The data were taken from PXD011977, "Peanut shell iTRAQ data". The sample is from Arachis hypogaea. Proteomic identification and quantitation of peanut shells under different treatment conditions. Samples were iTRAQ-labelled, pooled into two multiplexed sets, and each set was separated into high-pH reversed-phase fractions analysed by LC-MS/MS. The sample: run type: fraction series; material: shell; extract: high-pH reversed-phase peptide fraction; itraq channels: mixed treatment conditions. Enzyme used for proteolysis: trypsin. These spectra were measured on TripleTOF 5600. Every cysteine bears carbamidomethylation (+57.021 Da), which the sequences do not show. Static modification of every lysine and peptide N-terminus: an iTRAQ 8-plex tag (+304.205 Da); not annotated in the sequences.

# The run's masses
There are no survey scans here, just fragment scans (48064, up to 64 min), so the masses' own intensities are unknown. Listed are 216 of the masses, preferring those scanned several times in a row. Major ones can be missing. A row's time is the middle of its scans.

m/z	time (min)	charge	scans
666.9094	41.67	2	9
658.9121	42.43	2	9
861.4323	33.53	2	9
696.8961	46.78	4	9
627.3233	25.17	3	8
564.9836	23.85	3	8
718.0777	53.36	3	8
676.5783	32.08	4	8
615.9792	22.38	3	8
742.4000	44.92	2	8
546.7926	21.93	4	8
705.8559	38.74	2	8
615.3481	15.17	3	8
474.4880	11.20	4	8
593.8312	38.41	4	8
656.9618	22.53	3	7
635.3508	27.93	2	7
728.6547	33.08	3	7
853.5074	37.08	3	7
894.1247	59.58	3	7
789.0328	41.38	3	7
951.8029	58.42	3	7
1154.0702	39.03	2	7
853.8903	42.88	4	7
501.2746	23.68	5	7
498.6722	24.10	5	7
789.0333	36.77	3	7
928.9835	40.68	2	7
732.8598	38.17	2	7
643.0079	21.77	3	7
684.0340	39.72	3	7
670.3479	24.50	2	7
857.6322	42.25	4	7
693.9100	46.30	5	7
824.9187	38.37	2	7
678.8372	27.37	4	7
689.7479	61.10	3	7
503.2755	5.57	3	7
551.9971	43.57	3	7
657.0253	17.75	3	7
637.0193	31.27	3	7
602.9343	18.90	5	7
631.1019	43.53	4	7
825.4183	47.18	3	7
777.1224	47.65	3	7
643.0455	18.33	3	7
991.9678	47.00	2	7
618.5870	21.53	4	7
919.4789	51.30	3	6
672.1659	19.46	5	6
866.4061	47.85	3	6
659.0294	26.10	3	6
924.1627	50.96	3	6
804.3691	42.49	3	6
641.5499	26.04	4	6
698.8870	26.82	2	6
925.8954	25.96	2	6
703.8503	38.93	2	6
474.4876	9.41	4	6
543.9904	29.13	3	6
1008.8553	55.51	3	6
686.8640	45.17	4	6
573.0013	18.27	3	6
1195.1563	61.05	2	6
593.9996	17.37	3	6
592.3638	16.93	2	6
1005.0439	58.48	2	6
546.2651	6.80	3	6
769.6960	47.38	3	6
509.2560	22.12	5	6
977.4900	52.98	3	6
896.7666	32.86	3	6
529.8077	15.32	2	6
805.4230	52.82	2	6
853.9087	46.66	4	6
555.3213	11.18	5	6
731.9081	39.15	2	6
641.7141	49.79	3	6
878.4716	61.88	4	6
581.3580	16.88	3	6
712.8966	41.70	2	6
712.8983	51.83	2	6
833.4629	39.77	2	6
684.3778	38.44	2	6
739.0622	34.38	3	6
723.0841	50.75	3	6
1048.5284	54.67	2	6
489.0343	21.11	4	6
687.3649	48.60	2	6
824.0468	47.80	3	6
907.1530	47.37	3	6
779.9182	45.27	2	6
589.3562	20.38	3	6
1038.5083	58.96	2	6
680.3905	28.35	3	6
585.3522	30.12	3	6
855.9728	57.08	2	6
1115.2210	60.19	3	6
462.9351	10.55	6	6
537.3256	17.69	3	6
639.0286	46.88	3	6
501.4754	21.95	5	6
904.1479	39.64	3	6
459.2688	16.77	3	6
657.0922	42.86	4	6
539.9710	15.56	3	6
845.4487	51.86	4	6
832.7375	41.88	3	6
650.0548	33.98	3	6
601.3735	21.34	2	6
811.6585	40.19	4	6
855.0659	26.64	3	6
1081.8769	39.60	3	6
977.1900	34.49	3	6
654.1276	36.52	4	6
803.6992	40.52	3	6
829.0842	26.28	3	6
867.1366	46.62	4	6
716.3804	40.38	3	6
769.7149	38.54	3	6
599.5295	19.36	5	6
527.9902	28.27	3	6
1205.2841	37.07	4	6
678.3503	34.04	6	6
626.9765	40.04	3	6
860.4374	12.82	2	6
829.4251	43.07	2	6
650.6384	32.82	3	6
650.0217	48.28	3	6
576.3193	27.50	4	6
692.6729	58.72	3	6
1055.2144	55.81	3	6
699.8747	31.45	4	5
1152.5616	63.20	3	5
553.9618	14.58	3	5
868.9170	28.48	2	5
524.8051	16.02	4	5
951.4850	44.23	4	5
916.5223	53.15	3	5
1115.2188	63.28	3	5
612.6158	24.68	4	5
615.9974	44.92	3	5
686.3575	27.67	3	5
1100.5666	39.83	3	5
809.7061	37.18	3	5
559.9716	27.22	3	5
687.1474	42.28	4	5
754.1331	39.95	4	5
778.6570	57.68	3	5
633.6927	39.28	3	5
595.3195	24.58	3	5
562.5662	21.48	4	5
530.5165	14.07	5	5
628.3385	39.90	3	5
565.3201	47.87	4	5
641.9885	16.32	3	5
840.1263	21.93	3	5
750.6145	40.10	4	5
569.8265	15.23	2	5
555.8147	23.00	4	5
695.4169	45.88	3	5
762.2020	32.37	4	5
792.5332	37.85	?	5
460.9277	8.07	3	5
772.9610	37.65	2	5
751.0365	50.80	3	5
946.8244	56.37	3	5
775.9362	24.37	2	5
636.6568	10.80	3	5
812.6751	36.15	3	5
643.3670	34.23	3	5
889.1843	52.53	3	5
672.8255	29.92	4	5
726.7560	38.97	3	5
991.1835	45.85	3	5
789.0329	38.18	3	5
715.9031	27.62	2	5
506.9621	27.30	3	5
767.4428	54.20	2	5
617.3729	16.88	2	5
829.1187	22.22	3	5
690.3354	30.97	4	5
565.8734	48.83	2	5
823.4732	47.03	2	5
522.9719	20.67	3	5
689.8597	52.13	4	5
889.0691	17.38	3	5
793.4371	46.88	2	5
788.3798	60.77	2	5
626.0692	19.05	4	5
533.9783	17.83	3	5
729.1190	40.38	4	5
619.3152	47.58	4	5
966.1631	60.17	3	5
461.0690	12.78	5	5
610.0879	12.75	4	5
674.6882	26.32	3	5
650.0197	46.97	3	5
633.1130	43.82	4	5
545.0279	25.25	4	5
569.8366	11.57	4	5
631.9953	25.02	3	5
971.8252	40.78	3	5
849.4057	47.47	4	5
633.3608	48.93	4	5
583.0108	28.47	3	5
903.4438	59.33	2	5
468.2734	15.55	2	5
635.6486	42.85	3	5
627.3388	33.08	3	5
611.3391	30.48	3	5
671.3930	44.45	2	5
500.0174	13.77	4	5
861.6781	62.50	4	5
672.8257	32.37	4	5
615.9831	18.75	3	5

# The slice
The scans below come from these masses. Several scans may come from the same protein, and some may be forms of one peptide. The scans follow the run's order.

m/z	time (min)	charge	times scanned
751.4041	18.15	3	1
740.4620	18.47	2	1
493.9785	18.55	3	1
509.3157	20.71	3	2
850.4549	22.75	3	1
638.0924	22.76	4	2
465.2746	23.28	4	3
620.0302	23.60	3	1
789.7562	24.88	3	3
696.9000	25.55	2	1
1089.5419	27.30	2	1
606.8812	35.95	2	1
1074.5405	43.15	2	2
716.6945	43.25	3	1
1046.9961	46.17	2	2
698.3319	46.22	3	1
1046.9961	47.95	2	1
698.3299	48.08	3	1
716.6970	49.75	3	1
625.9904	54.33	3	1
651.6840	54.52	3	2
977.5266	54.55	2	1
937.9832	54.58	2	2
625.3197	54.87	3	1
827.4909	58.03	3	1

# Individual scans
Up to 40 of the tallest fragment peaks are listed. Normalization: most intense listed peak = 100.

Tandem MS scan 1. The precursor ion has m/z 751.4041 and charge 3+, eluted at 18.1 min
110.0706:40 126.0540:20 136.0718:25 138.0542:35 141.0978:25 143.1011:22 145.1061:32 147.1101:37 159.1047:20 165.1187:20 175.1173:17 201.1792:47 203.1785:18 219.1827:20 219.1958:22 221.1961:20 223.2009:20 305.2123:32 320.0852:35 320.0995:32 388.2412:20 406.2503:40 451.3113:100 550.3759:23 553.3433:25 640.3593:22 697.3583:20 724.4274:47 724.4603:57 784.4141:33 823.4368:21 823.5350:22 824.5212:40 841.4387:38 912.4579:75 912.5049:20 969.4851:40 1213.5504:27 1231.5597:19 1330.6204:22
Candidates: {"TFSGSGAGM(ox)DVVVSSVK": "high, 99%"}
Protein: 2-isopropylmalate synthase (Ahy_B09g099473, A0A444XTV0)
Interpreted peaks:
110.0706 40 unassigned
126.0540 20 unassigned
136.0718 25 unassigned
138.0542 35 unassigned
141.0978 25 unassigned
143.1011 22 unassigned
145.1061 32 unassigned
147.1101 37 unassigned
159.1047 20 unassigned
165.1187 20 unassigned
175.1173 17 unassigned
201.1792 47 unassigned
203.1785 18 unassigned
219.1827 20 unassigned
219.1958 22 unassigned
221.1961 20 unassigned
223.2009 20 unassigned
305.2123 32 cleaved tag
320.0852 35 unassigned
320.0995 32 unassigned
388.2412 20 unassigned
406.2503 40 unassigned
451.3113 100 y1
550.3759 23 y2
553.3433 25 unassigned
640.3593 22 b3
697.3583 20 unassigned
724.4274 47 unassigned
724.4603 57 y4
784.4141 33 b5
823.4368 21 b6-H2O
823.5350 22 y5
824.5212 40 unassigned
841.4387 38 b6
912.4579 75 b7
912.5049 20 unassigned
969.4851 40 b8
1213.5504 27 b10-H2O
1231.5597 19 b10
1330.6204 22 b11

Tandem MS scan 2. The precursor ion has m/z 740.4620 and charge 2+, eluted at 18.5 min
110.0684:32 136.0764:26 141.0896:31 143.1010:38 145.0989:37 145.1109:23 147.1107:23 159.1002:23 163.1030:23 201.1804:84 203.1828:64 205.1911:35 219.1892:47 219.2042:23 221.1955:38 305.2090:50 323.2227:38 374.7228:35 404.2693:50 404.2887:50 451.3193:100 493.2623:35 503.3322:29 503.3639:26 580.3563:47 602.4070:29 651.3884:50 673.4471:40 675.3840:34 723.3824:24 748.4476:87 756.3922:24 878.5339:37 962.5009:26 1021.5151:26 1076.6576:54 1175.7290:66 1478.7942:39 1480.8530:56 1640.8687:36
Candidates: {"VVVANLEK": "fairly high, 90%"}
Protein: Calcineurin-like phosphoesterase domain-containing protein (Ahy_B06g081635, A0A444YLN6)
Interpreted peaks:
110.0684 32 unassigned
136.0764 26 unassigned
141.0896 31 unassigned
143.1010 38 unassigned
145.0989 37 unassigned
145.1109 23 unassigned
147.1107 23 unassigned
159.1002 23 unassigned
163.1030 23 unassigned
201.1804 84 unassigned
203.1828 64 unassigned
205.1911 35 unassigned
219.1892 47 unassigned
219.2042 23 unassigned
221.1955 38 unassigned
305.2090 50 cleaved tag
323.2227 38 unassigned
374.7228 35 unassigned
404.2693 50 unassigned
404.2887 50 b1
451.3193 100 y1
493.2623 35 unassigned
503.3322 29 unassigned
503.3639 26 unassigned
580.3563 47 y2
602.4070 29 b3
651.3884 50 unassigned
673.4471 40 b4
675.3840 34 unassigned
723.3824 24 unassigned
748.4476 87 unassigned
756.3922 24 unassigned
878.5339 37 y5
962.5009 26 unassigned
1021.5151 26 unassigned
1076.6576 54 y7
1175.7290 66 unassigned
1478.7942 39 unassigned
1480.8530 56 unassigned
1640.8687 36 unassigned

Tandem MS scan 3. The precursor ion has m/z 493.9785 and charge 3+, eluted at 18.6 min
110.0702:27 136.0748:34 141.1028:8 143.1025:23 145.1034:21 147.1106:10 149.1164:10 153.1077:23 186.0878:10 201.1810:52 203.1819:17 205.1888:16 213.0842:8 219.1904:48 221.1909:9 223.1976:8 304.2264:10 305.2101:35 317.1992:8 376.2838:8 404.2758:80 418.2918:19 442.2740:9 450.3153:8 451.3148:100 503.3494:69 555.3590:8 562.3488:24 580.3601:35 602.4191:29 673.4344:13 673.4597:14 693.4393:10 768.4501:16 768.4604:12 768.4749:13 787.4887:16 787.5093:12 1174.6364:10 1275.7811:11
Same neutral mass as scan 2, in a different charge state and at about the same time. Recurring here: scan 2's b3, b4, y1 and y2.
Candidates: {"VVVANLEK": "high, 99%"}
Protein: Calcineurin-like phosphoesterase domain-containing protein (Ahy_B06g081635, A0A444YLN6)
Interpreted peaks:
110.0702 27 unassigned
136.0748 34 unassigned
141.1028 8 unassigned
143.1025 23 unassigned
145.1034 21 unassigned
147.1106 10 unassigned
149.1164 10 unassigned
153.1077 23 unassigned
186.0878 10 internal AN
201.1810 52 unassigned
203.1819 17 unassigned
205.1888 16 unassigned
213.0842 8 unassigned
219.1904 48 unassigned
221.1909 9 unassigned
223.1976 8 unassigned
304.2264 10 unassigned
305.2101 35 cleaved tag
317.1992 8 unassigned
376.2838 8 a1
404.2758 80 b1
418.2918 19 unassigned
442.2740 9 unassigned
450.3153 8 unassigned
451.3148 100 y1
503.3494 69 b2
555.3590 8 unassigned
562.3488 24 y2-H2O
580.3601 35 y2
602.4191 29 b3
673.4344 13 unassigned
673.4597 14 b4
693.4393 10 y3
768.4501 16 unassigned
768.4604 12 unassigned
768.4749 13 unassigned
787.4887 16 b5
787.5093 12 unassigned
1174.6364 10 unassigned
1275.7811 11 unassigned

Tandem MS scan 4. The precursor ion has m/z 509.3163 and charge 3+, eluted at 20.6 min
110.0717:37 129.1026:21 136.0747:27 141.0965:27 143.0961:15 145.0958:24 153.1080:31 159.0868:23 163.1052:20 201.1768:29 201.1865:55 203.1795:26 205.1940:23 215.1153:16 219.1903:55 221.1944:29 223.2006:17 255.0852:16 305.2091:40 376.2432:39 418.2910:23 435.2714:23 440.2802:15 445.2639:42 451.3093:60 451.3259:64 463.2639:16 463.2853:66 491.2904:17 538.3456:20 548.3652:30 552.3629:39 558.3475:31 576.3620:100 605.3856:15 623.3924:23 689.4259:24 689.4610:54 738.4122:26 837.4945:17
Candidates: {"ASIIVDATK": "high, 99%"}
Protein: Plant bHLH transcription factor ACT-like domain-containing protein (Ahy_A02g006472, A0A445EA26)
Interpreted peaks:
110.0717 37 unassigned
129.1026 21 unassigned
136.0747 27 unassigned
141.0965 27 unassigned
143.0961 15 unassigned
145.0958 24 unassigned
153.1080 31 unassigned
159.0868 23 unassigned
163.1052 20 unassigned
201.1768 29 unassigned
201.1865 55 unassigned
203.1795 26 unassigned
205.1940 23 unassigned
215.1153 16 unassigned
219.1903 55 unassigned
221.1944 29 unassigned
223.2006 17 unassigned
255.0852 16 unassigned
305.2091 40 cleaved tag
376.2432 39 b1
418.2910 23 unassigned
435.2714 23 unassigned
440.2802 15 unassigned
445.2639 42 b2-H2O
451.3093 60 unassigned
451.3259 64 y1
463.2639 16 unassigned
463.2853 66 b2
491.2904 17 unassigned
538.3456 20 unassigned
548.3652 30 a3
552.3629 39 y2
558.3475 31 b3-H2O
576.3620 100 b3
605.3856 15 y3-H2O
623.3924 23 y3
689.4259 24 unassigned
689.4610 54 b4
738.4122 26 unassigned
837.4945 17 y5

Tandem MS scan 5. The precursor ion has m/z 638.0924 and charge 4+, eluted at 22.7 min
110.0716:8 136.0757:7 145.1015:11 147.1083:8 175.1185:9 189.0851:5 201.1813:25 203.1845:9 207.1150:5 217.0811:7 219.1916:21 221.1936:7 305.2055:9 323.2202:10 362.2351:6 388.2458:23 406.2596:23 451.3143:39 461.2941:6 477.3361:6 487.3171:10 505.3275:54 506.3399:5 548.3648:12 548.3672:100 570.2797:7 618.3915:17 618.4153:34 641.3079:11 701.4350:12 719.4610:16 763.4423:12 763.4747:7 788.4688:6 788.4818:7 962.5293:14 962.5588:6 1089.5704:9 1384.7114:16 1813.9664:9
Candidates: {"TVLTSSSLTDENSFSQPK": "fairly high, 90%"}
Protein: non-reducing end alpha-L-arabinofuranosidase (Ahy_A06g028806, A0A445CRN7)
Interpreted peaks:
110.0716 8 unassigned
136.0757 7 unassigned
145.1015 11 unassigned
147.1083 8 unassigned
175.1185 9 unassigned
189.0851 5 internal TS
201.1813 25 unassigned
203.1845 9 unassigned
207.1150 5 unassigned
217.0811 7 internal TD
219.1916 21 unassigned
221.1936 7 unassigned
305.2055 9 unassigned
323.2202 10 unassigned
362.2351 6 unassigned
388.2458 23 unassigned
406.2596 23 b1
451.3143 39 y1
461.2941 6 unassigned
477.3361 6 a2
487.3171 10 b2-H2O
505.3275 54 b2
506.3399 5 unassigned
548.3648 12 unassigned
548.3672 100 y2
570.2797 7 unassigned
618.3915 17 unassigned
618.4153 34 b3
641.3079 11 unassigned
701.4350 12 unassigned
719.4610 16 b4
763.4423 12 unassigned
763.4747 7 y4
788.4688 6 unassigned
788.4818 7 b5-H2O
962.5293 14 unassigned
962.5588 6 b7-H2O
1089.5704 9 unassigned
1384.7114 16 unassigned
1813.9664 9 unassigned

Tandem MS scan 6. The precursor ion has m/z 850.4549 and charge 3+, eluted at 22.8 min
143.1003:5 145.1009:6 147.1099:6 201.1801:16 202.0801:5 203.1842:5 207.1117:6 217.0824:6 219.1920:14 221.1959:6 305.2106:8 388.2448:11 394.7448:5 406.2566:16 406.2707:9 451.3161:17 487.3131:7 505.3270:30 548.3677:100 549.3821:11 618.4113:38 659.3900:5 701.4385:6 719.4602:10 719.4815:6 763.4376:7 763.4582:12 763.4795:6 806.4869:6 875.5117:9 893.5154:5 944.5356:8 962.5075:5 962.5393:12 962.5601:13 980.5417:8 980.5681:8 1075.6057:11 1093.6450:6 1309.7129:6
The same neutral mass as scan 5, at another charge and at about the same time. Recurring here: scan 5's b1, b2, b3, b4, y1, y2 and y4.
Candidates: {"TVLTSSSLTDENSFSQPK": "high, 99%"}
Protein: non-reducing end alpha-L-arabinofuranosidase (Ahy_A06g028806, A0A445CRN7)
Interpreted peaks:
143.1003 5 unassigned
145.1009 6 unassigned
147.1099 6 unassigned
201.1801 16 unassigned
202.0801 5 internal NS
203.1842 5 unassigned
207.1117 6 unassigned
217.0824 6 internal TD
219.1920 14 unassigned
221.1959 6 unassigned
305.2106 8 cleaved tag
388.2448 11 unassigned
394.7448 5 unassigned
406.2566 16 b1
406.2707 9 unassigned
451.3161 17 y1
487.3131 7 b2-H2O
505.3270 30 b2
548.3677 100 y2
549.3821 11 unassigned
618.4113 38 b3
659.3900 5 y3-NH3
701.4385 6 b4-H2O
719.4602 10 b4
719.4815 6 unassigned
763.4376 7 unassigned
763.4582 12 y4
763.4795 6 unassigned
806.4869 6 b5
875.5117 9 b6-H2O
893.5154 5 b6
944.5356 8 unassigned
962.5075 5 unassigned
962.5393 12 b7-H2O
962.5601 13 unassigned
980.5417 8 y6-NH3
980.5681 8 b7
1075.6057 11 unassigned
1093.6450 6 b8
1309.7129 6 b10

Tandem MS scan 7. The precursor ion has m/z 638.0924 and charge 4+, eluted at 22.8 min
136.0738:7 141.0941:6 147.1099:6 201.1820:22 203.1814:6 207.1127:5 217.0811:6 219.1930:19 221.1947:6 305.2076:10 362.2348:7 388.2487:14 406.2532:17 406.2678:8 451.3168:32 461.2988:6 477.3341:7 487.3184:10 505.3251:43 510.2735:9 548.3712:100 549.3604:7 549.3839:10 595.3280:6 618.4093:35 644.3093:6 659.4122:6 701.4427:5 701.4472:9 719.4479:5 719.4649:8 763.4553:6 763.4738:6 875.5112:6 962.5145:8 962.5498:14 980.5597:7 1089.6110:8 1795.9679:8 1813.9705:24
Same precursor as scan 5 and at about the same time. Shared peaks include that scan's b1, b2, b3, b4, y1 and y2.
Candidates: {"TVLTSSSLTDENSFSQPK": "fairly high, 90%"}
Protein: non-reducing end alpha-L-arabinofuranosidase (Ahy_A06g028806, A0A445CRN7)
Interpreted peaks:
136.0738 7 unassigned
141.0941 6 unassigned
147.1099 6 unassigned
201.1820 22 unassigned
203.1814 6 unassigned
207.1127 5 unassigned
217.0811 6 internal TD
219.1930 19 unassigned
221.1947 6 unassigned
305.2076 10 unassigned
362.2348 7 unassigned
388.2487 14 unassigned
406.2532 17 b1
406.2678 8 unassigned
451.3168 32 y1
461.2988 6 unassigned
477.3341 7 a2
487.3184 10 b2-H2O
505.3251 43 b2
510.2735 9 unassigned
548.3712 100 y2
549.3604 7 unassigned
549.3839 10 unassigned
595.3280 6 unassigned
618.4093 35 b3
644.3093 6 unassigned
659.4122 6 y3-NH3
701.4427 5 unassigned
701.4472 9 b4-H2O
719.4479 5 unassigned
719.4649 8 b4
763.4553 6 y4
763.4738 6 unassigned
875.5112 6 b6-H2O
962.5145 8 unassigned
962.5498 14 b7-H2O
980.5597 7 b7
1089.6110 8 unassigned
1795.9679 8 unassigned
1813.9705 24 unassigned

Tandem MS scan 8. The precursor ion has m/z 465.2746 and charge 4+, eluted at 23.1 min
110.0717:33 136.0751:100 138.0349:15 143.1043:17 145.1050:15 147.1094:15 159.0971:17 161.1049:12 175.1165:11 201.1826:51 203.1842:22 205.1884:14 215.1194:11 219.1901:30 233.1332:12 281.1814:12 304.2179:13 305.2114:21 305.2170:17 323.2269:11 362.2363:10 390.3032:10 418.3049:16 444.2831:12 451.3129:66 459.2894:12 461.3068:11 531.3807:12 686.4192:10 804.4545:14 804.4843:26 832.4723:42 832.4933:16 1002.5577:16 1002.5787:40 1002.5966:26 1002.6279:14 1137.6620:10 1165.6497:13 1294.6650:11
Candidates: {"RLEELGYELK": "high, 98%"}
Protein: 2-isopropylmalate synthase (Ahy_B09g099473, A0A444XTV0)
Interpreted peaks:
110.0717 33 unassigned
136.0751 100 imm. Y
138.0349 15 unassigned
143.1043 17 unassigned
145.1050 15 unassigned
147.1094 15 unassigned
159.0971 17 unassigned
161.1049 12 unassigned
175.1165 11 unassigned
201.1826 51 unassigned
203.1842 22 unassigned
205.1884 14 unassigned
215.1194 11 unassigned
219.1901 30 unassigned
233.1332 12 unassigned
281.1814 12 unassigned
304.2179 13 unassigned
305.2114 21 cleaved tag
305.2170 17 unassigned
323.2269 11 unassigned
362.2363 10 unassigned
390.3032 10 unassigned
418.3049 16 unassigned
444.2831 12 unassigned
451.3129 66 y1
459.2894 12 unassigned
461.3068 11 b1
531.3807 12 unassigned
686.4192 10 b3-NH3
804.4545 14 unassigned
804.4843 26 a4
832.4723 42 unassigned
832.4933 16 b4
1002.5577 16 unassigned
1002.5787 40 unassigned
1002.5966 26 b6
1002.6279 14 unassigned
1137.6620 10 y7-H2O
1165.6497 13 b7
1294.6650 11 unassigned

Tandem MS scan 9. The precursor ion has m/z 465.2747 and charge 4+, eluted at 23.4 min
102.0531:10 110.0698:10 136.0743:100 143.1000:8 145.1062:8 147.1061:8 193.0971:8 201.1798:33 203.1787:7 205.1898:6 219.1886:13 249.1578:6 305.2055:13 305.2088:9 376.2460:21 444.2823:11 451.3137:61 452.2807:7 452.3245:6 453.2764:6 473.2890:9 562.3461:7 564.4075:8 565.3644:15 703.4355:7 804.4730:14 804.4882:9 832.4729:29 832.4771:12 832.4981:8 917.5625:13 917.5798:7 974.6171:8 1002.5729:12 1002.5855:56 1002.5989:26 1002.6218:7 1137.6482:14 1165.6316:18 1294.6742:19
The same precursor as scan 8 and at about the same time. Recurring here: scan 8's b4, b6, b7 and y1.
Candidates: {"RLEELGYELK": "high, 99%"}
Protein: 2-isopropylmalate synthase (Ahy_B09g099473, A0A444XTV0)
Interpreted peaks:
102.0531 10 imm. E
110.0698 10 unassigned
136.0743 100 imm. Y
143.1000 8 unassigned
145.1062 8 unassigned
147.1061 8 unassigned
193.0971 8 unassigned
201.1798 33 unassigned
203.1787 7 unassigned
205.1898 6 unassigned
219.1886 13 unassigned
249.1578 6 unassigned
305.2055 13 unassigned
305.2088 9 cleaved tag
376.2460 21 unassigned
444.2823 11 unassigned
451.3137 61 y1
452.2807 7 unassigned
452.3245 6 unassigned
453.2764 6 unassigned
473.2890 9 b5 2+
562.3461 7 unassigned
564.4075 8 y2
565.3644 15 unassigned
703.4355 7 b3
804.4730 14 unassigned
804.4882 9 a4
832.4729 29 unassigned
832.4771 12 b4
832.4981 8 unassigned
917.5625 13 unassigned
917.5798 7 unassigned
974.6171 8 unassigned
1002.5729 12 unassigned
1002.5855 56 b6
1002.5989 26 unassigned
1002.6218 7 unassigned
1137.6482 14 y7-H2O
1165.6316 18 b7
1294.6742 19 b8

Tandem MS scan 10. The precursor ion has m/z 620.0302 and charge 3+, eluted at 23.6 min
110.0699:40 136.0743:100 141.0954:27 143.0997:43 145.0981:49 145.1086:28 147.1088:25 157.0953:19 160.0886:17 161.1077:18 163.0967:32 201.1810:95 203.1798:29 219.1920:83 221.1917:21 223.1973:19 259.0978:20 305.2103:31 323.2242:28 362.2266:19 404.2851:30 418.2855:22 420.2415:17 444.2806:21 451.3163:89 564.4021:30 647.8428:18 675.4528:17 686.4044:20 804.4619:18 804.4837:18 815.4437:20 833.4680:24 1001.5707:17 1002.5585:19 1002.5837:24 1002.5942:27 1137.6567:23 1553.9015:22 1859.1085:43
The same neutral mass as scan 9, at another charge and at about the same time. The peaks in common include scan 9's b6, y1 and y2.
Candidates: {"RLEELGYELK": "fairly high, 90%"}
Protein: 2-isopropylmalate synthase (Ahy_B09g099473, A0A444XTV0)
Interpreted peaks:
110.0699 40 unassigned
136.0743 100 imm. Y
141.0954 27 unassigned
143.0997 43 unassigned
145.0981 49 unassigned
145.1086 28 unassigned
147.1088 25 unassigned
157.0953 19 unassigned
160.0886 17 unassigned
161.1077 18 unassigned
163.0967 32 unassigned
201.1810 95 unassigned
203.1798 29 unassigned
219.1920 83 unassigned
221.1917 21 unassigned
223.1973 19 unassigned
259.0978 20 unassigned
305.2103 31 cleaved tag
323.2242 28 unassigned
362.2266 19 unassigned
404.2851 30 unassigned
418.2855 22 unassigned
420.2415 17 y4-NH3 2+
444.2806 21 unassigned
451.3163 89 y1
564.4021 30 y2
647.8428 18 b8 2+
675.4528 17 a3
686.4044 20 b3-NH3
804.4619 18 unassigned
804.4837 18 unassigned
815.4437 20 b4-NH3
833.4680 24 unassigned
1001.5707 17 unassigned
1002.5585 19 unassigned
1002.5837 24 b6
1002.5942 27 unassigned
1137.6567 23 y7-H2O
1553.9015 22 unassigned
1859.1085 43 unassigned

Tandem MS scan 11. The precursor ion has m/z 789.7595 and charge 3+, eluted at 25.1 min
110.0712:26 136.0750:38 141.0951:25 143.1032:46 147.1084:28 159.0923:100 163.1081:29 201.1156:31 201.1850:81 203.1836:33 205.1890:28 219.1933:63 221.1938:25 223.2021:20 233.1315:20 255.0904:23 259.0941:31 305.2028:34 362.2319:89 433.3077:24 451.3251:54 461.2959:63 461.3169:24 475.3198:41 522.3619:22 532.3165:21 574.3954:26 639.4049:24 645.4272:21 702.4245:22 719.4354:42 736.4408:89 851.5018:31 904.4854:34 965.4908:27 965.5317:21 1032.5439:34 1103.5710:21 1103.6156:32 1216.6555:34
Candidates: {"GVLQSDQALWNDPSTK": "high, 99%"}
Protein: Cationic peroxidase 2 (PNC2, P22196)
Interpreted peaks:
110.0712 26 unassigned
136.0750 38 unassigned
141.0951 25 unassigned
143.1032 46 unassigned
147.1084 28 unassigned
159.0923 100 imm. W
163.1081 29 unassigned
201.1156 31 unassigned
201.1850 81 unassigned
203.1836 33 unassigned
205.1890 28 unassigned
219.1933 63 unassigned
221.1938 25 unassigned
223.2021 20 unassigned
233.1315 20 unassigned
255.0904 23 unassigned
259.0941 31 unassigned
305.2028 34 unassigned
362.2319 89 b1
433.3077 24 a2
451.3251 54 y1
461.2959 63 b2
461.3169 24 unassigned
475.3198 41 unassigned
522.3619 22 unassigned
532.3165 21 unassigned
574.3954 26 b3
639.4049 24 y3
645.4272 21 unassigned
702.4245 22 unassigned
719.4354 42 y4-NH3
736.4408 89 y4
851.5018 31 y5
904.4854 34 unassigned
965.4908 27 unassigned
965.5317 21 y6
1032.5439 34 unassigned
1103.5710 21 unassigned
1103.6156 32 b8
1216.6555 34 unassigned

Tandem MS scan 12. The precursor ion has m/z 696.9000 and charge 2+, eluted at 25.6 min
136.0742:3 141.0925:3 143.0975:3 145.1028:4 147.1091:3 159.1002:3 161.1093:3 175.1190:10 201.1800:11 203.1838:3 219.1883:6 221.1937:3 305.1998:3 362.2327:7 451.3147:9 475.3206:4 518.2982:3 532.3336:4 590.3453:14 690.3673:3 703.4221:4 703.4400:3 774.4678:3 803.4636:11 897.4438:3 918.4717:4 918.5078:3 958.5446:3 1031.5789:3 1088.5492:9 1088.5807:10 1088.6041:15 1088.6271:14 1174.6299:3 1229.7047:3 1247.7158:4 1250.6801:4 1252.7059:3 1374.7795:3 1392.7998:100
Candidates: {"GLDLATTLER": "low, 50%", "GIDLATTLER": "low, 50%"}
Protein: non-specific serine/threonine protein kinase (Ahy_B01g051429, A0A445ALT2)
Interpreted peaks (best match):
136.0742 3 unassigned
141.0925 3 unassigned
143.0975 3 unassigned
145.1028 4 unassigned
147.1091 3 unassigned
159.1002 3 unassigned
161.1093 3 unassigned
175.1190 10 y1
201.1800 11 unassigned
203.1838 3 unassigned
219.1883 6 unassigned
221.1937 3 unassigned
305.1998 3 unassigned
362.2327 7 b1
451.3147 9 unassigned
475.3206 4 b2
518.2982 3 y4
532.3336 4 unassigned
590.3453 14 b3
690.3673 3 y6
703.4221 4 b4
703.4400 3 unassigned
774.4678 3 b5
803.4636 11 y7
897.4438 3 unassigned
918.4717 4 y8
918.5078 3 unassigned
958.5446 3 b7-H2O
1031.5789 3 y9
1088.5492 9 unassigned
1088.5807 10 unassigned
1088.6041 15 unassigned
1088.6271 14 unassigned
1174.6299 3 unassigned
1229.7047 3 unassigned
1247.7158 4 unassigned
1250.6801 4 unassigned
1252.7059 3 unassigned
1374.7795 3 unassigned
1392.7998 100 parent

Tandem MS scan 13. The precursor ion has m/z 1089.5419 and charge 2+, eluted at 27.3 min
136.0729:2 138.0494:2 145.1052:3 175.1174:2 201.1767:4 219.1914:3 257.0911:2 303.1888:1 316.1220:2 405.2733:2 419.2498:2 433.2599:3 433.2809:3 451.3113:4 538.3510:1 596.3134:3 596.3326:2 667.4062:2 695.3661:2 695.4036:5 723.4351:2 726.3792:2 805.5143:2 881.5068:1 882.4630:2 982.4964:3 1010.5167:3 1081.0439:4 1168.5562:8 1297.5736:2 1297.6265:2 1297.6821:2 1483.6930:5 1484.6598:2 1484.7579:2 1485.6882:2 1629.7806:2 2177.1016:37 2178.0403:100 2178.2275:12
Candidates: {"QYVWEGEANASSYTIR": "fairly high, 90%"}
Protein: Uncharacterized protein (Ahy_B07g088881, A0A444YFP3)
Interpreted peaks:
136.0729 2 imm. Y
138.0494 2 unassigned
145.1052 3 unassigned
175.1174 2 y1
201.1767 4 unassigned
219.1914 3 unassigned
257.0911 2 unassigned
303.1888 1 unassigned
316.1220 2 unassigned
405.2733 2 a1
419.2498 2 unassigned
433.2599 3 unassigned
433.2809 3 unassigned
451.3113 4 unassigned
538.3510 1 unassigned
596.3134 3 unassigned
596.3326 2 b2
667.4062 2 a3
695.3661 2 unassigned
695.4036 5 b3
723.4351 2 unassigned
726.3792 2 y6
805.5143 2 unassigned
881.5068 1 unassigned
882.4630 2 unassigned
982.4964 3 y9
1010.5167 3 b5
1081.0439 4 parent-NH3 2+
1168.5562 8 y11
1297.5736 2 unassigned
1297.6265 2 y12
1297.6821 2 unassigned
1483.6930 5 y13
1484.6598 2 unassigned
1484.7579 2 unassigned
1485.6882 2 unassigned
1629.7806 2 unassigned
2177.1016 37 unassigned
2178.0403 100 unassigned
2178.2275 12 unassigned

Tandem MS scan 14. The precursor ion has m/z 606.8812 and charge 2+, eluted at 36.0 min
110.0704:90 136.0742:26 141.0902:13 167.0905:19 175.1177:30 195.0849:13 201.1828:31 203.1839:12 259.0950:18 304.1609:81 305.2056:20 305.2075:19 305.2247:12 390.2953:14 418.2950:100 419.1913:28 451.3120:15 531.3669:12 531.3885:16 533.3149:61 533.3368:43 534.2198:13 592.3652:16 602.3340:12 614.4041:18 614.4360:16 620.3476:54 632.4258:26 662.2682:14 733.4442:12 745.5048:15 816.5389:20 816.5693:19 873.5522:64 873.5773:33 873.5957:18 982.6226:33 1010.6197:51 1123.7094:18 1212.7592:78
Candidates: {"ILTLAGHIA": "high, 99%"}
Protein: 50S ribosomal protein (Ahy_A01g004134, A0A445EV02)
Interpreted peaks:
110.0704 90 imm. H
136.0742 26 unassigned
141.0902 13 unassigned
167.0905 19 unassigned
175.1177 30 unassigned
195.0849 13 unassigned
201.1828 31 unassigned
203.1839 12 unassigned
259.0950 18 unassigned
304.1609 81 unassigned
305.2056 20 unassigned
305.2075 19 unassigned
305.2247 12 unassigned
390.2953 14 a1
418.2950 100 b1
419.1913 28 unassigned
451.3120 15 unassigned
531.3669 12 unassigned
531.3885 16 b2
533.3149 61 unassigned
533.3368 43 unassigned
534.2198 13 unassigned
592.3652 16 unassigned
602.3340 12 unassigned
614.4041 18 unassigned
614.4360 16 unassigned
620.3476 54 unassigned
632.4258 26 b3
662.2682 14 unassigned
733.4442 12 unassigned
745.5048 15 b4
816.5389 20 b5
816.5693 19 unassigned
873.5522 64 unassigned
873.5773 33 b6
873.5957 18 unassigned
982.6226 33 unassigned
1010.6197 51 b7
1123.7094 18 b8
1212.7592 78 parent

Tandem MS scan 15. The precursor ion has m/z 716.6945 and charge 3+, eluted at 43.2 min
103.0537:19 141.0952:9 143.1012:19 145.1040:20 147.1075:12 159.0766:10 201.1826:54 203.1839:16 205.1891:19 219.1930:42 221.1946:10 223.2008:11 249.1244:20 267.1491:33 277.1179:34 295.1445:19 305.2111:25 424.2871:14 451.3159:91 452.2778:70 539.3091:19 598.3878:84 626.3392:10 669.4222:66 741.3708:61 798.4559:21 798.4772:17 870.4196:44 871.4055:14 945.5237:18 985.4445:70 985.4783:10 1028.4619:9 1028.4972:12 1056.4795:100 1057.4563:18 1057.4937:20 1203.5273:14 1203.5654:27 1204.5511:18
Candidates: {"FSSDEN(deam)AFFEAFK": "high, 98%"}
Protein: Peroxidase (Ahy_A04g020871, A0A445DIR8)
Interpreted peaks:
103.0537 19 unassigned
141.0952 9 unassigned
143.1012 19 unassigned
145.1040 20 unassigned
147.1075 12 unassigned
159.0766 10 unassigned
201.1826 54 unassigned
203.1839 16 unassigned
205.1891 19 unassigned
219.1930 42 unassigned
221.1946 10 unassigned
223.2008 11 unassigned
249.1244 20 internal FE-CO
267.1491 33 internal FF-CO
277.1179 34 internal FE
295.1445 19 internal FF
305.2111 25 cleaved tag
424.2871 14 a1
451.3159 91 y1
452.2778 70 b1
539.3091 19 b2
598.3878 84 y2
626.3392 10 b3
669.4222 66 y3
741.3708 61 b4
798.4559 21 y4
798.4772 17 unassigned
870.4196 44 b5
871.4055 14 unassigned
945.5237 18 y5
985.4445 70 b6
985.4783 10 unassigned
1028.4619 9 unassigned
1028.4972 12 unassigned
1056.4795 100 b7
1057.4563 18 unassigned
1057.4937 20 unassigned
1203.5273 14 unassigned
1203.5654 27 b8
1204.5511 18 unassigned

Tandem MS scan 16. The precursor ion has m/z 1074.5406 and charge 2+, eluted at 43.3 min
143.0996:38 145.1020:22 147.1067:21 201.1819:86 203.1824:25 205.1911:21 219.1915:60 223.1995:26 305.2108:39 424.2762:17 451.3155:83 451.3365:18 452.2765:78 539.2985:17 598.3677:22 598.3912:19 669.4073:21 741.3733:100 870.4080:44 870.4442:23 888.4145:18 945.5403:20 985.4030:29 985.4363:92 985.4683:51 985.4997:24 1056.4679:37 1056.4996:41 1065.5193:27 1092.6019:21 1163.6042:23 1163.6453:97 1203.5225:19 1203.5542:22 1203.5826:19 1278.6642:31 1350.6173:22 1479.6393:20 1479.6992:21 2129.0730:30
Same neutral mass as scan 15, in a different charge state and at about the same time. Recurring here: scan 15's b4, b5, b6, b7, b8, y1, y2 and y5.
Candidates: {"FSSDEN(deam)AFFEAFK": "high, 99%"}
Protein: Peroxidase (Ahy_A04g020871, A0A445DIR8)
Interpreted peaks:
143.0996 38 unassigned
145.1020 22 unassigned
147.1067 21 unassigned
201.1819 86 unassigned
203.1824 25 unassigned
205.1911 21 unassigned
219.1915 60 unassigned
223.1995 26 unassigned
305.2108 39 cleaved tag
424.2762 17 unassigned
451.3155 83 y1
451.3365 18 unassigned
452.2765 78 b1
539.2985 17 unassigned
598.3677 22 unassigned
598.3912 19 y2
669.4073 21 unassigned
741.3733 100 b4
870.4080 44 b5
870.4442 23 unassigned
888.4145 18 unassigned
945.5403 20 y5
985.4030 29 unassigned
985.4363 92 b6
985.4683 51 unassigned
985.4997 24 unassigned
1056.4679 37 b7
1056.4996 41 unassigned
1065.5193 27 parent-H2O 2+
1092.6019 21 y6
1163.6042 23 unassigned
1163.6453 97 y7
1203.5225 19 unassigned
1203.5542 22 b8
1203.5826 19 unassigned
1278.6642 31 y8
1350.6173 22 b9
1479.6393 20 b10
1479.6992 21 unassigned
2129.0730 30 unassigned

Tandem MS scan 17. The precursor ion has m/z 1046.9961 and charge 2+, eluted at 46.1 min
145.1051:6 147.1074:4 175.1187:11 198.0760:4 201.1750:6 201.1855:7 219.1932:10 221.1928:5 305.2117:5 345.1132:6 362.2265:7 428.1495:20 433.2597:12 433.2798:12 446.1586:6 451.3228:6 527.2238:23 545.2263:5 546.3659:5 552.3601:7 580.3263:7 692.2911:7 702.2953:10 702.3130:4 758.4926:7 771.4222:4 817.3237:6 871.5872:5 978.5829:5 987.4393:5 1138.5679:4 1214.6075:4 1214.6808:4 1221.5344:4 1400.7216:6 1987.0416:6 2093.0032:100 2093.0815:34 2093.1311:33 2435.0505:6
Candidates: {"GAFGYGSYFSLSMMDR": "low, 60%"}
Protein: Proteasome subunit beta (Ahy_B03g065046, A0A445A0P3), if the peptide is right
Interpreted peaks:
145.1051 6 unassigned
147.1074 4 unassigned
175.1187 11 y1
198.0760 4 unassigned
201.1750 6 unassigned
201.1855 7 unassigned
219.1932 10 unassigned
221.1928 5 unassigned
305.2117 5 cleaved tag
345.1132 6 unassigned
362.2265 7 unassigned
428.1495 20 unassigned
433.2597 12 unassigned
433.2798 12 b2
446.1586 6 unassigned
451.3228 6 unassigned
527.2238 23 unassigned
545.2263 5 unassigned
546.3659 5 unassigned
552.3601 7 unassigned
580.3263 7 unassigned
692.2911 7 unassigned
702.2953 10 unassigned
702.3130 4 unassigned
758.4926 7 unassigned
771.4222 4 unassigned
817.3237 6 unassigned
871.5872 5 unassigned
978.5829 5 unassigned
987.4393 5 unassigned
1138.5679 4 unassigned
1214.6075 4 unassigned
1214.6808 4 unassigned
1221.5344 4 unassigned
1400.7216 6 unassigned
1987.0416 6 unassigned
2093.0032 100 unassigned
2093.0815 34 unassigned
2093.1311 33 unassigned
2435.0505 6 unassigned

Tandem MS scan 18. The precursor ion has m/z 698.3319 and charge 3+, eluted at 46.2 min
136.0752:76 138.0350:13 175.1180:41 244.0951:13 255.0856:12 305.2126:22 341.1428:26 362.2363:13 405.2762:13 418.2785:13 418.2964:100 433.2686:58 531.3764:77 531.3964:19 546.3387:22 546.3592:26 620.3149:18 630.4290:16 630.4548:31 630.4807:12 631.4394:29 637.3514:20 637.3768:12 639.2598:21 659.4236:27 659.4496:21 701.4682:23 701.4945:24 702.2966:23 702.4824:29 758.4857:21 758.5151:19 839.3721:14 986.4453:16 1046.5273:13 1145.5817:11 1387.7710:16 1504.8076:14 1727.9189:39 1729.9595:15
Candidates: {"GAFGYGSYFSLSMMDR": "fairly high, 90%"}
Protein: Proteasome subunit beta (Ahy_B03g065046, A0A445A0P3)
Interpreted peaks:
136.0752 76 imm. Y
138.0350 13 unassigned
175.1180 41 y1
244.0951 13 unassigned
255.0856 12 unassigned
305.2126 22 cleaved tag
341.1428 26 unassigned
362.2363 13 b1
405.2762 13 a2
418.2785 13 unassigned
418.2964 100 unassigned
433.2686 58 b2
531.3764 77 unassigned
531.3964 19 unassigned
546.3387 22 unassigned
546.3592 26 unassigned
620.3149 18 unassigned
630.4290 16 unassigned
630.4548 31 unassigned
630.4807 12 unassigned
631.4394 29 unassigned
637.3514 20 b4
637.3768 12 unassigned
639.2598 21 y5
659.4236 27 unassigned
659.4496 21 unassigned
701.4682 23 unassigned
701.4945 24 unassigned
702.2966 23 unassigned
702.4824 29 unassigned
758.4857 21 unassigned
758.5151 19 unassigned
839.3721 14 y7
986.4453 16 y8
1046.5273 13 unassigned
1145.5817 11 unassigned
1387.7710 16 unassigned
1504.8076 14 unassigned
1727.9189 39 unassigned
1729.9595 15 unassigned

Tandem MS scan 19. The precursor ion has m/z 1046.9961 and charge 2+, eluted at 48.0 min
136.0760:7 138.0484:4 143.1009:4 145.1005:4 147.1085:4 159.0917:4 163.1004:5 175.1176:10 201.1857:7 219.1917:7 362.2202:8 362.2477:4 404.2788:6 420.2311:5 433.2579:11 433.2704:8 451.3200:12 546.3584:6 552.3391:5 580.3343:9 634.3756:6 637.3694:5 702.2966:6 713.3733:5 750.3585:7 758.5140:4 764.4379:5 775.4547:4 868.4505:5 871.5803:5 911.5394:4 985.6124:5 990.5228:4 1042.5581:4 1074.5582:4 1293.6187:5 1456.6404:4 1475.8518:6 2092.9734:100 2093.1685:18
Candidates: {"GAFGYGSYFSLSMMDR": "fairly high, 90%"}
Protein: Proteasome subunit beta (Ahy_B03g065046, A0A445A0P3)
Interpreted peaks:
136.0760 7 imm. Y
138.0484 4 unassigned
143.1009 4 unassigned
145.1005 4 unassigned
147.1085 4 unassigned
159.0917 4 unassigned
163.1004 5 unassigned
175.1176 10 y1
201.1857 7 unassigned
219.1917 7 unassigned
362.2202 8 unassigned
362.2477 4 unassigned
404.2788 6 unassigned
420.2311 5 unassigned
433.2579 11 unassigned
433.2704 8 b2
451.3200 12 unassigned
546.3584 6 unassigned
552.3391 5 a3
580.3343 9 b3
634.3756 6 unassigned
637.3694 5 b4
702.2966 6 unassigned
713.3733 5 unassigned
750.3585 7 unassigned
758.5140 4 unassigned
764.4379 5 unassigned
775.4547 4 unassigned
868.4505 5 unassigned
871.5803 5 unassigned
911.5394 4 unassigned
985.6124 5 unassigned
990.5228 4 unassigned
1042.5581 4 unassigned
1074.5582 4 unassigned
1293.6187 5 unassigned
1456.6404 4 y12
1475.8518 6 unassigned
2092.9734 100 parent
2093.1685 18 unassigned

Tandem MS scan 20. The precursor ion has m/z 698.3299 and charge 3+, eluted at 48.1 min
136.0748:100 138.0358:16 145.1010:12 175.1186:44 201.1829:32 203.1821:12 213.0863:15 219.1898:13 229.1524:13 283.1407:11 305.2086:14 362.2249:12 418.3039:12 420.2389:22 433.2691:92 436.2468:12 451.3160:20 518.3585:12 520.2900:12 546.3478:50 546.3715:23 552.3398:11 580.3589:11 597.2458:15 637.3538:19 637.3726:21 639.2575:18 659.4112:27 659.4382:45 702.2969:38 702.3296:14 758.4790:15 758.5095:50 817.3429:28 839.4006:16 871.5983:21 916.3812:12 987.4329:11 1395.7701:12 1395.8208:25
The same precursor as scan 18, but 2 min later. Shared peaks include that scan's b2, b4, y1 and y5.
Candidates: {"GAFGYGSYFSLSMMDR": "fairly high, 90%"}
Protein: Proteasome subunit beta (Ahy_B03g065046, A0A445A0P3)
Interpreted peaks:
136.0748 100 imm. Y
138.0358 16 unassigned
145.1010 12 unassigned
175.1186 44 y1
201.1829 32 unassigned
203.1821 12 unassigned
213.0863 15 unassigned
219.1898 13 unassigned
229.1524 13 unassigned
283.1407 11 unassigned
305.2086 14 unassigned
362.2249 12 unassigned
418.3039 12 unassigned
420.2389 22 unassigned
433.2691 92 b2
436.2468 12 unassigned
451.3160 20 unassigned
518.3585 12 unassigned
520.2900 12 unassigned
546.3478 50 unassigned
546.3715 23 unassigned
552.3398 11 a3
580.3589 11 unassigned
597.2458 15 unassigned
637.3538 19 b4
637.3726 21 unassigned
639.2575 18 y5
659.4112 27 unassigned
659.4382 45 unassigned
702.2969 38 unassigned
702.3296 14 unassigned
758.4790 15 unassigned
758.5095 50 unassigned
817.3429 28 unassigned
839.4006 16 unassigned
871.5983 21 unassigned
916.3812 12 unassigned
987.4329 11 unassigned
1395.7701 12 unassigned
1395.8208 25 unassigned

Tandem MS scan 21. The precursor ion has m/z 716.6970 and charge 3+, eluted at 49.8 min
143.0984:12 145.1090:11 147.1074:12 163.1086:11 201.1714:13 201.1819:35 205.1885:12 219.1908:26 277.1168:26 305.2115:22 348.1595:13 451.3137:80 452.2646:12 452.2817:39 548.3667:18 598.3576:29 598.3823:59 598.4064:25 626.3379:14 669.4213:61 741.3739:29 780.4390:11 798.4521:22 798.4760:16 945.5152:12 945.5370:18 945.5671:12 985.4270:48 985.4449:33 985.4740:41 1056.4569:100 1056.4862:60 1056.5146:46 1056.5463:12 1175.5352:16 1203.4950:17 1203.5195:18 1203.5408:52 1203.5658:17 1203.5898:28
Same neutral mass as scan 16, in a different charge state, but 6 min later. Recurring here: scan 16's b1, b4, b6, b7, b8, y1, y2 and y5.
Candidates: {"FSSDEN(deam)AFFEAFK": "high, 98%"}
Protein: Peroxidase (Ahy_A04g020871, A0A445DIR8)
Interpreted peaks:
143.0984 12 unassigned
145.1090 11 unassigned
147.1074 12 unassigned
163.1086 11 unassigned
201.1714 13 unassigned
201.1819 35 unassigned
205.1885 12 unassigned
219.1908 26 unassigned
277.1168 26 internal FE
305.2115 22 cleaved tag
348.1595 13 unassigned
451.3137 80 y1
452.2646 12 unassigned
452.2817 39 b1
548.3667 18 unassigned
598.3576 29 a3
598.3823 59 y2
598.4064 25 unassigned
626.3379 14 b3
669.4213 61 y3
741.3739 29 b4
780.4390 11 unassigned
798.4521 22 unassigned
798.4760 16 y4
945.5152 12 unassigned
945.5370 18 y5
945.5671 12 unassigned
985.4270 48 unassigned
985.4449 33 b6
985.4740 41 unassigned
1056.4569 100 unassigned
1056.4862 60 b7
1056.5146 46 unassigned
1056.5463 12 unassigned
1175.5352 16 unassigned
1203.4950 17 unassigned
1203.5195 18 unassigned
1203.5408 52 b8
1203.5658 17 unassigned
1203.5898 28 unassigned

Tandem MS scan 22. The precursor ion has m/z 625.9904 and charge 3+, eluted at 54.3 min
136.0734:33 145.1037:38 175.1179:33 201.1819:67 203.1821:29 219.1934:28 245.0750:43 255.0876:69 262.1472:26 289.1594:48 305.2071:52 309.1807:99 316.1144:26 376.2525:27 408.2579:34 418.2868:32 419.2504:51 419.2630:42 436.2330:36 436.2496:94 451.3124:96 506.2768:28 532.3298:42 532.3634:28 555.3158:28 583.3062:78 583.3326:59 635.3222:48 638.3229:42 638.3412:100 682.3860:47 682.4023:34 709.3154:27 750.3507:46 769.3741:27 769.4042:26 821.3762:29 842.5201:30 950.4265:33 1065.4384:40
Candidates: {"AFDMILGISMSDNR picked at isotope +2": "low, 50%"}
Protein: Uncharacterized protein (Ahy_B07g088881, A0A444YFP3), if the peptide is right
Interpreted peaks:
136.0734 33 unassigned
145.1037 38 unassigned
175.1179 33 y1
201.1819 67 unassigned
203.1821 29 unassigned
219.1934 28 unassigned
245.0750 43 unassigned
255.0876 69 unassigned
262.1472 26 unassigned
289.1594 48 y2
305.2071 52 unassigned
309.1807 99 unassigned
316.1144 26 unassigned
376.2525 27 b1
408.2579 34 unassigned
418.2868 32 unassigned
419.2504 51 unassigned
419.2630 42 unassigned
436.2330 36 unassigned
436.2496 94 unassigned
451.3124 96 unassigned
506.2768 28 unassigned
532.3298 42 unassigned
532.3634 28 unassigned
555.3158 28 unassigned
583.3062 78 unassigned
583.3326 59 unassigned
635.3222 48 unassigned
638.3229 42 unassigned
638.3412 100 b3
682.3860 47 unassigned
682.4023 34 unassigned
709.3154 27 unassigned
750.3507 46 unassigned
769.3741 27 b4
769.4042 26 unassigned
821.3762 29 unassigned
842.5201 30 unassigned
950.4265 33 unassigned
1065.4384 40 unassigned

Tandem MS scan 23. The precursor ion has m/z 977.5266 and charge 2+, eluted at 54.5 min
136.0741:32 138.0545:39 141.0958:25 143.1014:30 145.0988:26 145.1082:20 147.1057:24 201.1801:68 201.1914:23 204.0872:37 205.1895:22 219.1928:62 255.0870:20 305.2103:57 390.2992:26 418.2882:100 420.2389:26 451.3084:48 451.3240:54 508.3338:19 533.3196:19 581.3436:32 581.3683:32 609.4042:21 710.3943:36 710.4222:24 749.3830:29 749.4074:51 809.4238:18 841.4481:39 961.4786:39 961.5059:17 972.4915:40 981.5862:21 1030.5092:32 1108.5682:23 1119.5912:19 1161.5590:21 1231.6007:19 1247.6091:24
Candidates: {"IYEMMGMALTGK picked at isotope +1": "high, 99%"}
Protein: Uncharacterized protein (Ahy_B07g088881, A0A444YFP3)
Interpreted peaks:
136.0741 32 imm. Y
138.0545 39 unassigned
141.0958 25 unassigned
143.1014 30 unassigned
145.0988 26 unassigned
145.1082 20 unassigned
147.1057 24 unassigned
201.1801 68 unassigned
201.1914 23 unassigned
204.0872 37 unassigned
205.1895 22 unassigned
219.1928 62 unassigned
255.0870 20 unassigned
305.2103 57 unassigned
390.2992 26 a1
418.2882 100 unassigned
420.2389 26 unassigned
451.3084 48 unassigned
451.3240 54 y1
508.3338 19 y2
533.3196 19 unassigned
581.3436 32 unassigned
581.3683 32 b2
609.4042 21 y3
710.3943 36 b3
710.4222 24 unassigned
749.3830 29 unassigned
749.4074 51 unassigned
809.4238 18 unassigned
841.4481 39 b4
961.4786 39 unassigned
961.5059 17 unassigned
972.4915 40 b5
981.5862 21 y7
1030.5092 32 unassigned
1108.5682 23 unassigned
1119.5912 19 unassigned
1161.5590 21 unassigned
1231.6007 19 b8
1247.6091 24 unassigned

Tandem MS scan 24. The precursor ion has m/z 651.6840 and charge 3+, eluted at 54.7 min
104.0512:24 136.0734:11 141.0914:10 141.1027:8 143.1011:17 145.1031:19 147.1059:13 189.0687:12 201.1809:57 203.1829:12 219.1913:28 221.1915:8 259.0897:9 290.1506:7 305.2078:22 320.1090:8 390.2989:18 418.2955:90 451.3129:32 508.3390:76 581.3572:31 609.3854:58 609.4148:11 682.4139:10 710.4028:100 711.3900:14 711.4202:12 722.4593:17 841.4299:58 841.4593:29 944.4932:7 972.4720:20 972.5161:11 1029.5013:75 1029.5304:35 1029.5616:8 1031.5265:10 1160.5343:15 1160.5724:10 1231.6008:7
Candidates: {"IYEMMGMALTGK": "high, 99%"}
Protein: Uncharacterized protein (Ahy_B07g088881, A0A444YFP3)
Interpreted peaks:
104.0512 24 imm. M
136.0734 11 imm. Y
141.0914 10 unassigned
141.1027 8 unassigned
143.1011 17 unassigned
145.1031 19 unassigned
147.1059 13 unassigned
189.0687 12 internal MG
201.1809 57 unassigned
203.1829 12 unassigned
219.1913 28 unassigned
221.1915 8 unassigned
259.0897 9 unassigned
290.1506 7 unassigned
305.2078 22 unassigned
320.1090 8 internal MMG
390.2989 18 a1
418.2955 90 b1
451.3129 32 y1
508.3390 76 y2
581.3572 31 b2
609.3854 58 y3
609.4148 11 unassigned
682.4139 10 a3
710.4028 100 b3
711.3900 14 unassigned
711.4202 12 unassigned
722.4593 17 y4
841.4299 58 b4
841.4593 29 unassigned
944.4932 7 unassigned
972.4720 20 b5
972.5161 11 unassigned
1029.5013 75 b6
1029.5304 35 unassigned
1029.5616 8 unassigned
1031.5265 10 unassigned
1160.5343 15 b7
1160.5724 10 unassigned
1231.6008 7 b8

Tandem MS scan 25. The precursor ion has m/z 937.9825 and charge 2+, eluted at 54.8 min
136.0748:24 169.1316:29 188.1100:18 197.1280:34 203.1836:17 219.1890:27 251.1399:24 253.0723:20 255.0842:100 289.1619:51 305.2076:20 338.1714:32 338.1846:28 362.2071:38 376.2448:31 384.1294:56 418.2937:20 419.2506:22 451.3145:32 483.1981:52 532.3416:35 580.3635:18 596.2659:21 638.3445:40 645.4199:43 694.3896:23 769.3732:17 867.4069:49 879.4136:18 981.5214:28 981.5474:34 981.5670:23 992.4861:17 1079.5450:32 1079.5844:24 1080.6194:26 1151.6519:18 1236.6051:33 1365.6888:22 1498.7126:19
Candidates: {"AFDMILGISMSDNR picked at isotope +1": "medium, 75%"}
Protein: Uncharacterized protein (Ahy_B07g088881, A0A444YFP3), if the peptide is right
Interpreted peaks:
136.0748 24 unassigned
169.1316 29 unassigned
188.1100 18 unassigned
197.1280 34 unassigned
203.1836 17 unassigned
219.1890 27 unassigned
251.1399 24 unassigned
253.0723 20 unassigned
255.0842 100 unassigned
289.1619 51 y2
305.2076 20 unassigned
338.1714 32 unassigned
338.1846 28 unassigned
362.2071 38 unassigned
376.2448 31 b1
384.1294 56 unassigned
418.2937 20 unassigned
419.2506 22 unassigned
451.3145 32 unassigned
483.1981 52 unassigned
532.3416 35 unassigned
580.3635 18 unassigned
596.2659 21 unassigned
638.3445 40 b3
645.4199 43 unassigned
694.3896 23 unassigned
769.3732 17 b4
867.4069 49 unassigned
879.4136 18 y8
981.5214 28 unassigned
981.5474 34 unassigned
981.5670 23 unassigned
992.4861 17 y9
1079.5450 32 unassigned
1079.5844 24 unassigned
1080.6194 26 unassigned
1151.6519 18 unassigned
1236.6051 33 y11
1365.6888 22 unassigned
1498.7126 19 y13

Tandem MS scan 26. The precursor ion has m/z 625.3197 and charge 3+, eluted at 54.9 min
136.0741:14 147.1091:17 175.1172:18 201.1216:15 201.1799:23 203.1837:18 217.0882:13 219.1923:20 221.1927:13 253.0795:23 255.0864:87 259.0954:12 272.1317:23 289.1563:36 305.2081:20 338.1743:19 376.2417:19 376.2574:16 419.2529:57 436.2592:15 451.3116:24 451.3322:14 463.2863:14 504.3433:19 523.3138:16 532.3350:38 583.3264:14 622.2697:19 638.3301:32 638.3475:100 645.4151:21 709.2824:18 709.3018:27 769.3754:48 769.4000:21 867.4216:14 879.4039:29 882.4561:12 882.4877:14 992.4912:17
Candidates: {"AFDMILGISMSDNR": "high, 99%"}
Protein: Uncharacterized protein (Ahy_B07g088881, A0A444YFP3)
Interpreted peaks:
136.0741 14 unassigned
147.1091 17 unassigned
175.1172 18 y1
201.1216 15 unassigned
201.1799 23 unassigned
203.1837 18 unassigned
217.0882 13 unassigned
219.1923 20 unassigned
221.1927 13 unassigned
253.0795 23 unassigned
255.0864 87 unassigned
259.0954 12 unassigned
272.1317 23 y2-NH3
289.1563 36 y2
305.2081 20 unassigned
338.1743 19 unassigned
376.2417 19 unassigned
376.2574 16 unassigned
419.2529 57 unassigned
436.2592 15 unassigned
451.3116 24 unassigned
451.3322 14 unassigned
463.2863 14 unassigned
504.3433 19 unassigned
523.3138 16 b2
532.3350 38 unassigned
583.3264 14 unassigned
622.2697 19 y5
638.3301 32 unassigned
638.3475 100 b3
645.4151 21 unassigned
709.2824 18 unassigned
709.3018 27 y6
769.3754 48 b4
769.4000 21 unassigned
867.4216 14 unassigned
879.4039 29 y8
882.4561 12 b5
882.4877 14 unassigned
992.4912 17 y9

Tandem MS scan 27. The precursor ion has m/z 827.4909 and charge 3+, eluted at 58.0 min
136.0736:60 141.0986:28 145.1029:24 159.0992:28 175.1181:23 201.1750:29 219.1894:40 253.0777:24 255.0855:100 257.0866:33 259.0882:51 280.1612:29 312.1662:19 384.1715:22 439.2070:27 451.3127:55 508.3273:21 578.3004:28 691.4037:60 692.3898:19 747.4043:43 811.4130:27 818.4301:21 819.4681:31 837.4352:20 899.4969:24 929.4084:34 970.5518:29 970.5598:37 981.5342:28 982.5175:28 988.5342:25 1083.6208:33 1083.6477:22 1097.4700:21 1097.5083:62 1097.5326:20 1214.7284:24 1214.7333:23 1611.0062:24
Candidates: {"ASDLPLSILIVGVGGADFK": "low, 60%"}
Protein: C2 domain-containing protein (Ahy_B06g081750, A0A444YLY2), if the peptide is right
Interpreted peaks:
136.0736 60 unassigned
141.0986 28 unassigned
145.1029 24 unassigned
159.0992 28 unassigned
175.1181 23 unassigned
201.1750 29 unassigned
219.1894 40 unassigned
253.0777 24 unassigned
255.0855 100 unassigned
257.0866 33 unassigned
259.0882 51 unassigned
280.1612 29 unassigned
312.1662 19 unassigned
384.1715 22 unassigned
439.2070 27 unassigned
451.3127 55 y1
508.3273 21 unassigned
578.3004 28 b3
691.4037 60 b4
692.3898 19 unassigned
747.4043 43 unassigned
811.4130 27 unassigned
818.4301 21 unassigned
819.4681 31 unassigned
837.4352 20 unassigned
899.4969 24 unassigned
929.4084 34 unassigned
970.5518 29 b7-H2O
970.5598 37 unassigned
981.5342 28 unassigned
982.5175 28 unassigned
988.5342 25 unassigned
1083.6208 33 unassigned
1083.6477 22 b8-H2O
1097.4700 21 unassigned
1097.5083 62 unassigned
1097.5326 20 unassigned
1214.7284 24 b9
1214.7333 23 unassigned
1611.0062 24 unassigned

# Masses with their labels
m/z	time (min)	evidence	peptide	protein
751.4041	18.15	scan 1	TFSGSGAGM(ox)DVVVSSVK	2-isopropylmalate synthase (A0A444XTV0)
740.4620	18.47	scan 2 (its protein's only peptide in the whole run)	VVVANLEK	Calcineurin-like phosphoesterase domain-containing protein (A0A444YLN6) (rests on one peptide)
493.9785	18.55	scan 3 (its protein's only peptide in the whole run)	VVVANLEK	Calcineurin-like phosphoesterase domain-containing protein (A0A444YLN6) (rests on one peptide)
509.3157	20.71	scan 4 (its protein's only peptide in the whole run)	ASIIVDATK	Plant bHLH transcription factor ACT-like domain-containing protein (A0A445EA26) (rests on one peptide)
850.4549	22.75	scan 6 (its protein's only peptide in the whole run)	TVLTSSSLTDENSFSQPK	non-reducing end alpha-L-arabinofuranosidase (A0A445CRN7) (rests on one peptide)
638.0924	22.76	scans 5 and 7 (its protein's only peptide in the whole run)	TVLTSSSLTDENSFSQPK	non-reducing end alpha-L-arabinofuranosidase (A0A445CRN7) (rests on one peptide)
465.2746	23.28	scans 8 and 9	RLEELGYELK	2-isopropylmalate synthase (A0A444XTV0)
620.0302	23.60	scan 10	RLEELGYELK	2-isopropylmalate synthase (A0A444XTV0)
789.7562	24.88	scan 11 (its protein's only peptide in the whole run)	GVLQSDQALWNDPSTK	PNC2 (rests on one peptide)
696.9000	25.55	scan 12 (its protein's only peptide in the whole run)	GLDLATTLER (I or L uncertain)	non-specific serine/threonine protein kinase (A0A445ALT2) (rests on one peptide)
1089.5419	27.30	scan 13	QYVWEGEANASSYTIR	Uncharacterized protein (A0A444YFP3)
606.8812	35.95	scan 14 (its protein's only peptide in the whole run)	ILTLAGHIA	50S ribosomal protein (A0A445EV02) (rests on one peptide)
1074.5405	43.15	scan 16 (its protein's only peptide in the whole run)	FSSDEN(deam)AFFEAFK	Peroxidase (A0A445DIR8) (rests on one peptide)
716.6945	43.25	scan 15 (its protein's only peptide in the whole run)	FSSDEN(deam)AFFEAFK	Peroxidase (A0A445DIR8) (rests on one peptide)
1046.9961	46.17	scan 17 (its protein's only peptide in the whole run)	GAFGYGSYFSLSMMDR (uncertain)	Proteasome subunit beta (A0A445A0P3), if the peptide is right (rests on one peptide)
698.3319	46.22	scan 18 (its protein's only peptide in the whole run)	GAFGYGSYFSLSMMDR	Proteasome subunit beta (A0A445A0P3) (rests on one peptide)
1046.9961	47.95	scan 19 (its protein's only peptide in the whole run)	GAFGYGSYFSLSMMDR	Proteasome subunit beta (A0A445A0P3) (rests on one peptide)
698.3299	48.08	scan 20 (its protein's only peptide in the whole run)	GAFGYGSYFSLSMMDR	Proteasome subunit beta (A0A445A0P3) (rests on one peptide)
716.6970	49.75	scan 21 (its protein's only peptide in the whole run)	FSSDEN(deam)AFFEAFK	Peroxidase (A0A445DIR8) (rests on one peptide)
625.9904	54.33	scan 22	AFDMILGISMSDNR picked at isotope +2 (only a guess)	Uncharacterized protein (A0A444YFP3), if the peptide is right
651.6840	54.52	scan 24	IYEMMGMALTGK	Uncharacterized protein (A0A444YFP3)
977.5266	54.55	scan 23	IYEMMGMALTGK picked at isotope +1	Uncharacterized protein (A0A444YFP3)
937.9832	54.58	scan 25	AFDMILGISMSDNR picked at isotope +1 (uncertain)	Uncharacterized protein (A0A444YFP3), if the peptide is right
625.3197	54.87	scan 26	AFDMILGISMSDNR	Uncharacterized protein (A0A444YFP3)
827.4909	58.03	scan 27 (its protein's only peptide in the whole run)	ASDLPLSILIVGVGGADFK (uncertain)	C2 domain-containing protein (A0A444YLY2), if the peptide is right (rests on one peptide)

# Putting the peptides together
- Scans 1, 8, 9 and 10: 2 peptides of 2-isopropylmalate synthase (Ahy_B09g099473, A0A444XTV0). These scans cover residues 427-436 and 592-608 of its 710 residues.
- Scans 13, 23, 24 and 26: 3 peptides of Uncharacterized protein (Ahy_B07g088881, A0A444YFP3). These scans cover residues 232-247, 475-488 and 743-754 of its 789 residues. Scans 22 and 25 may belong here too.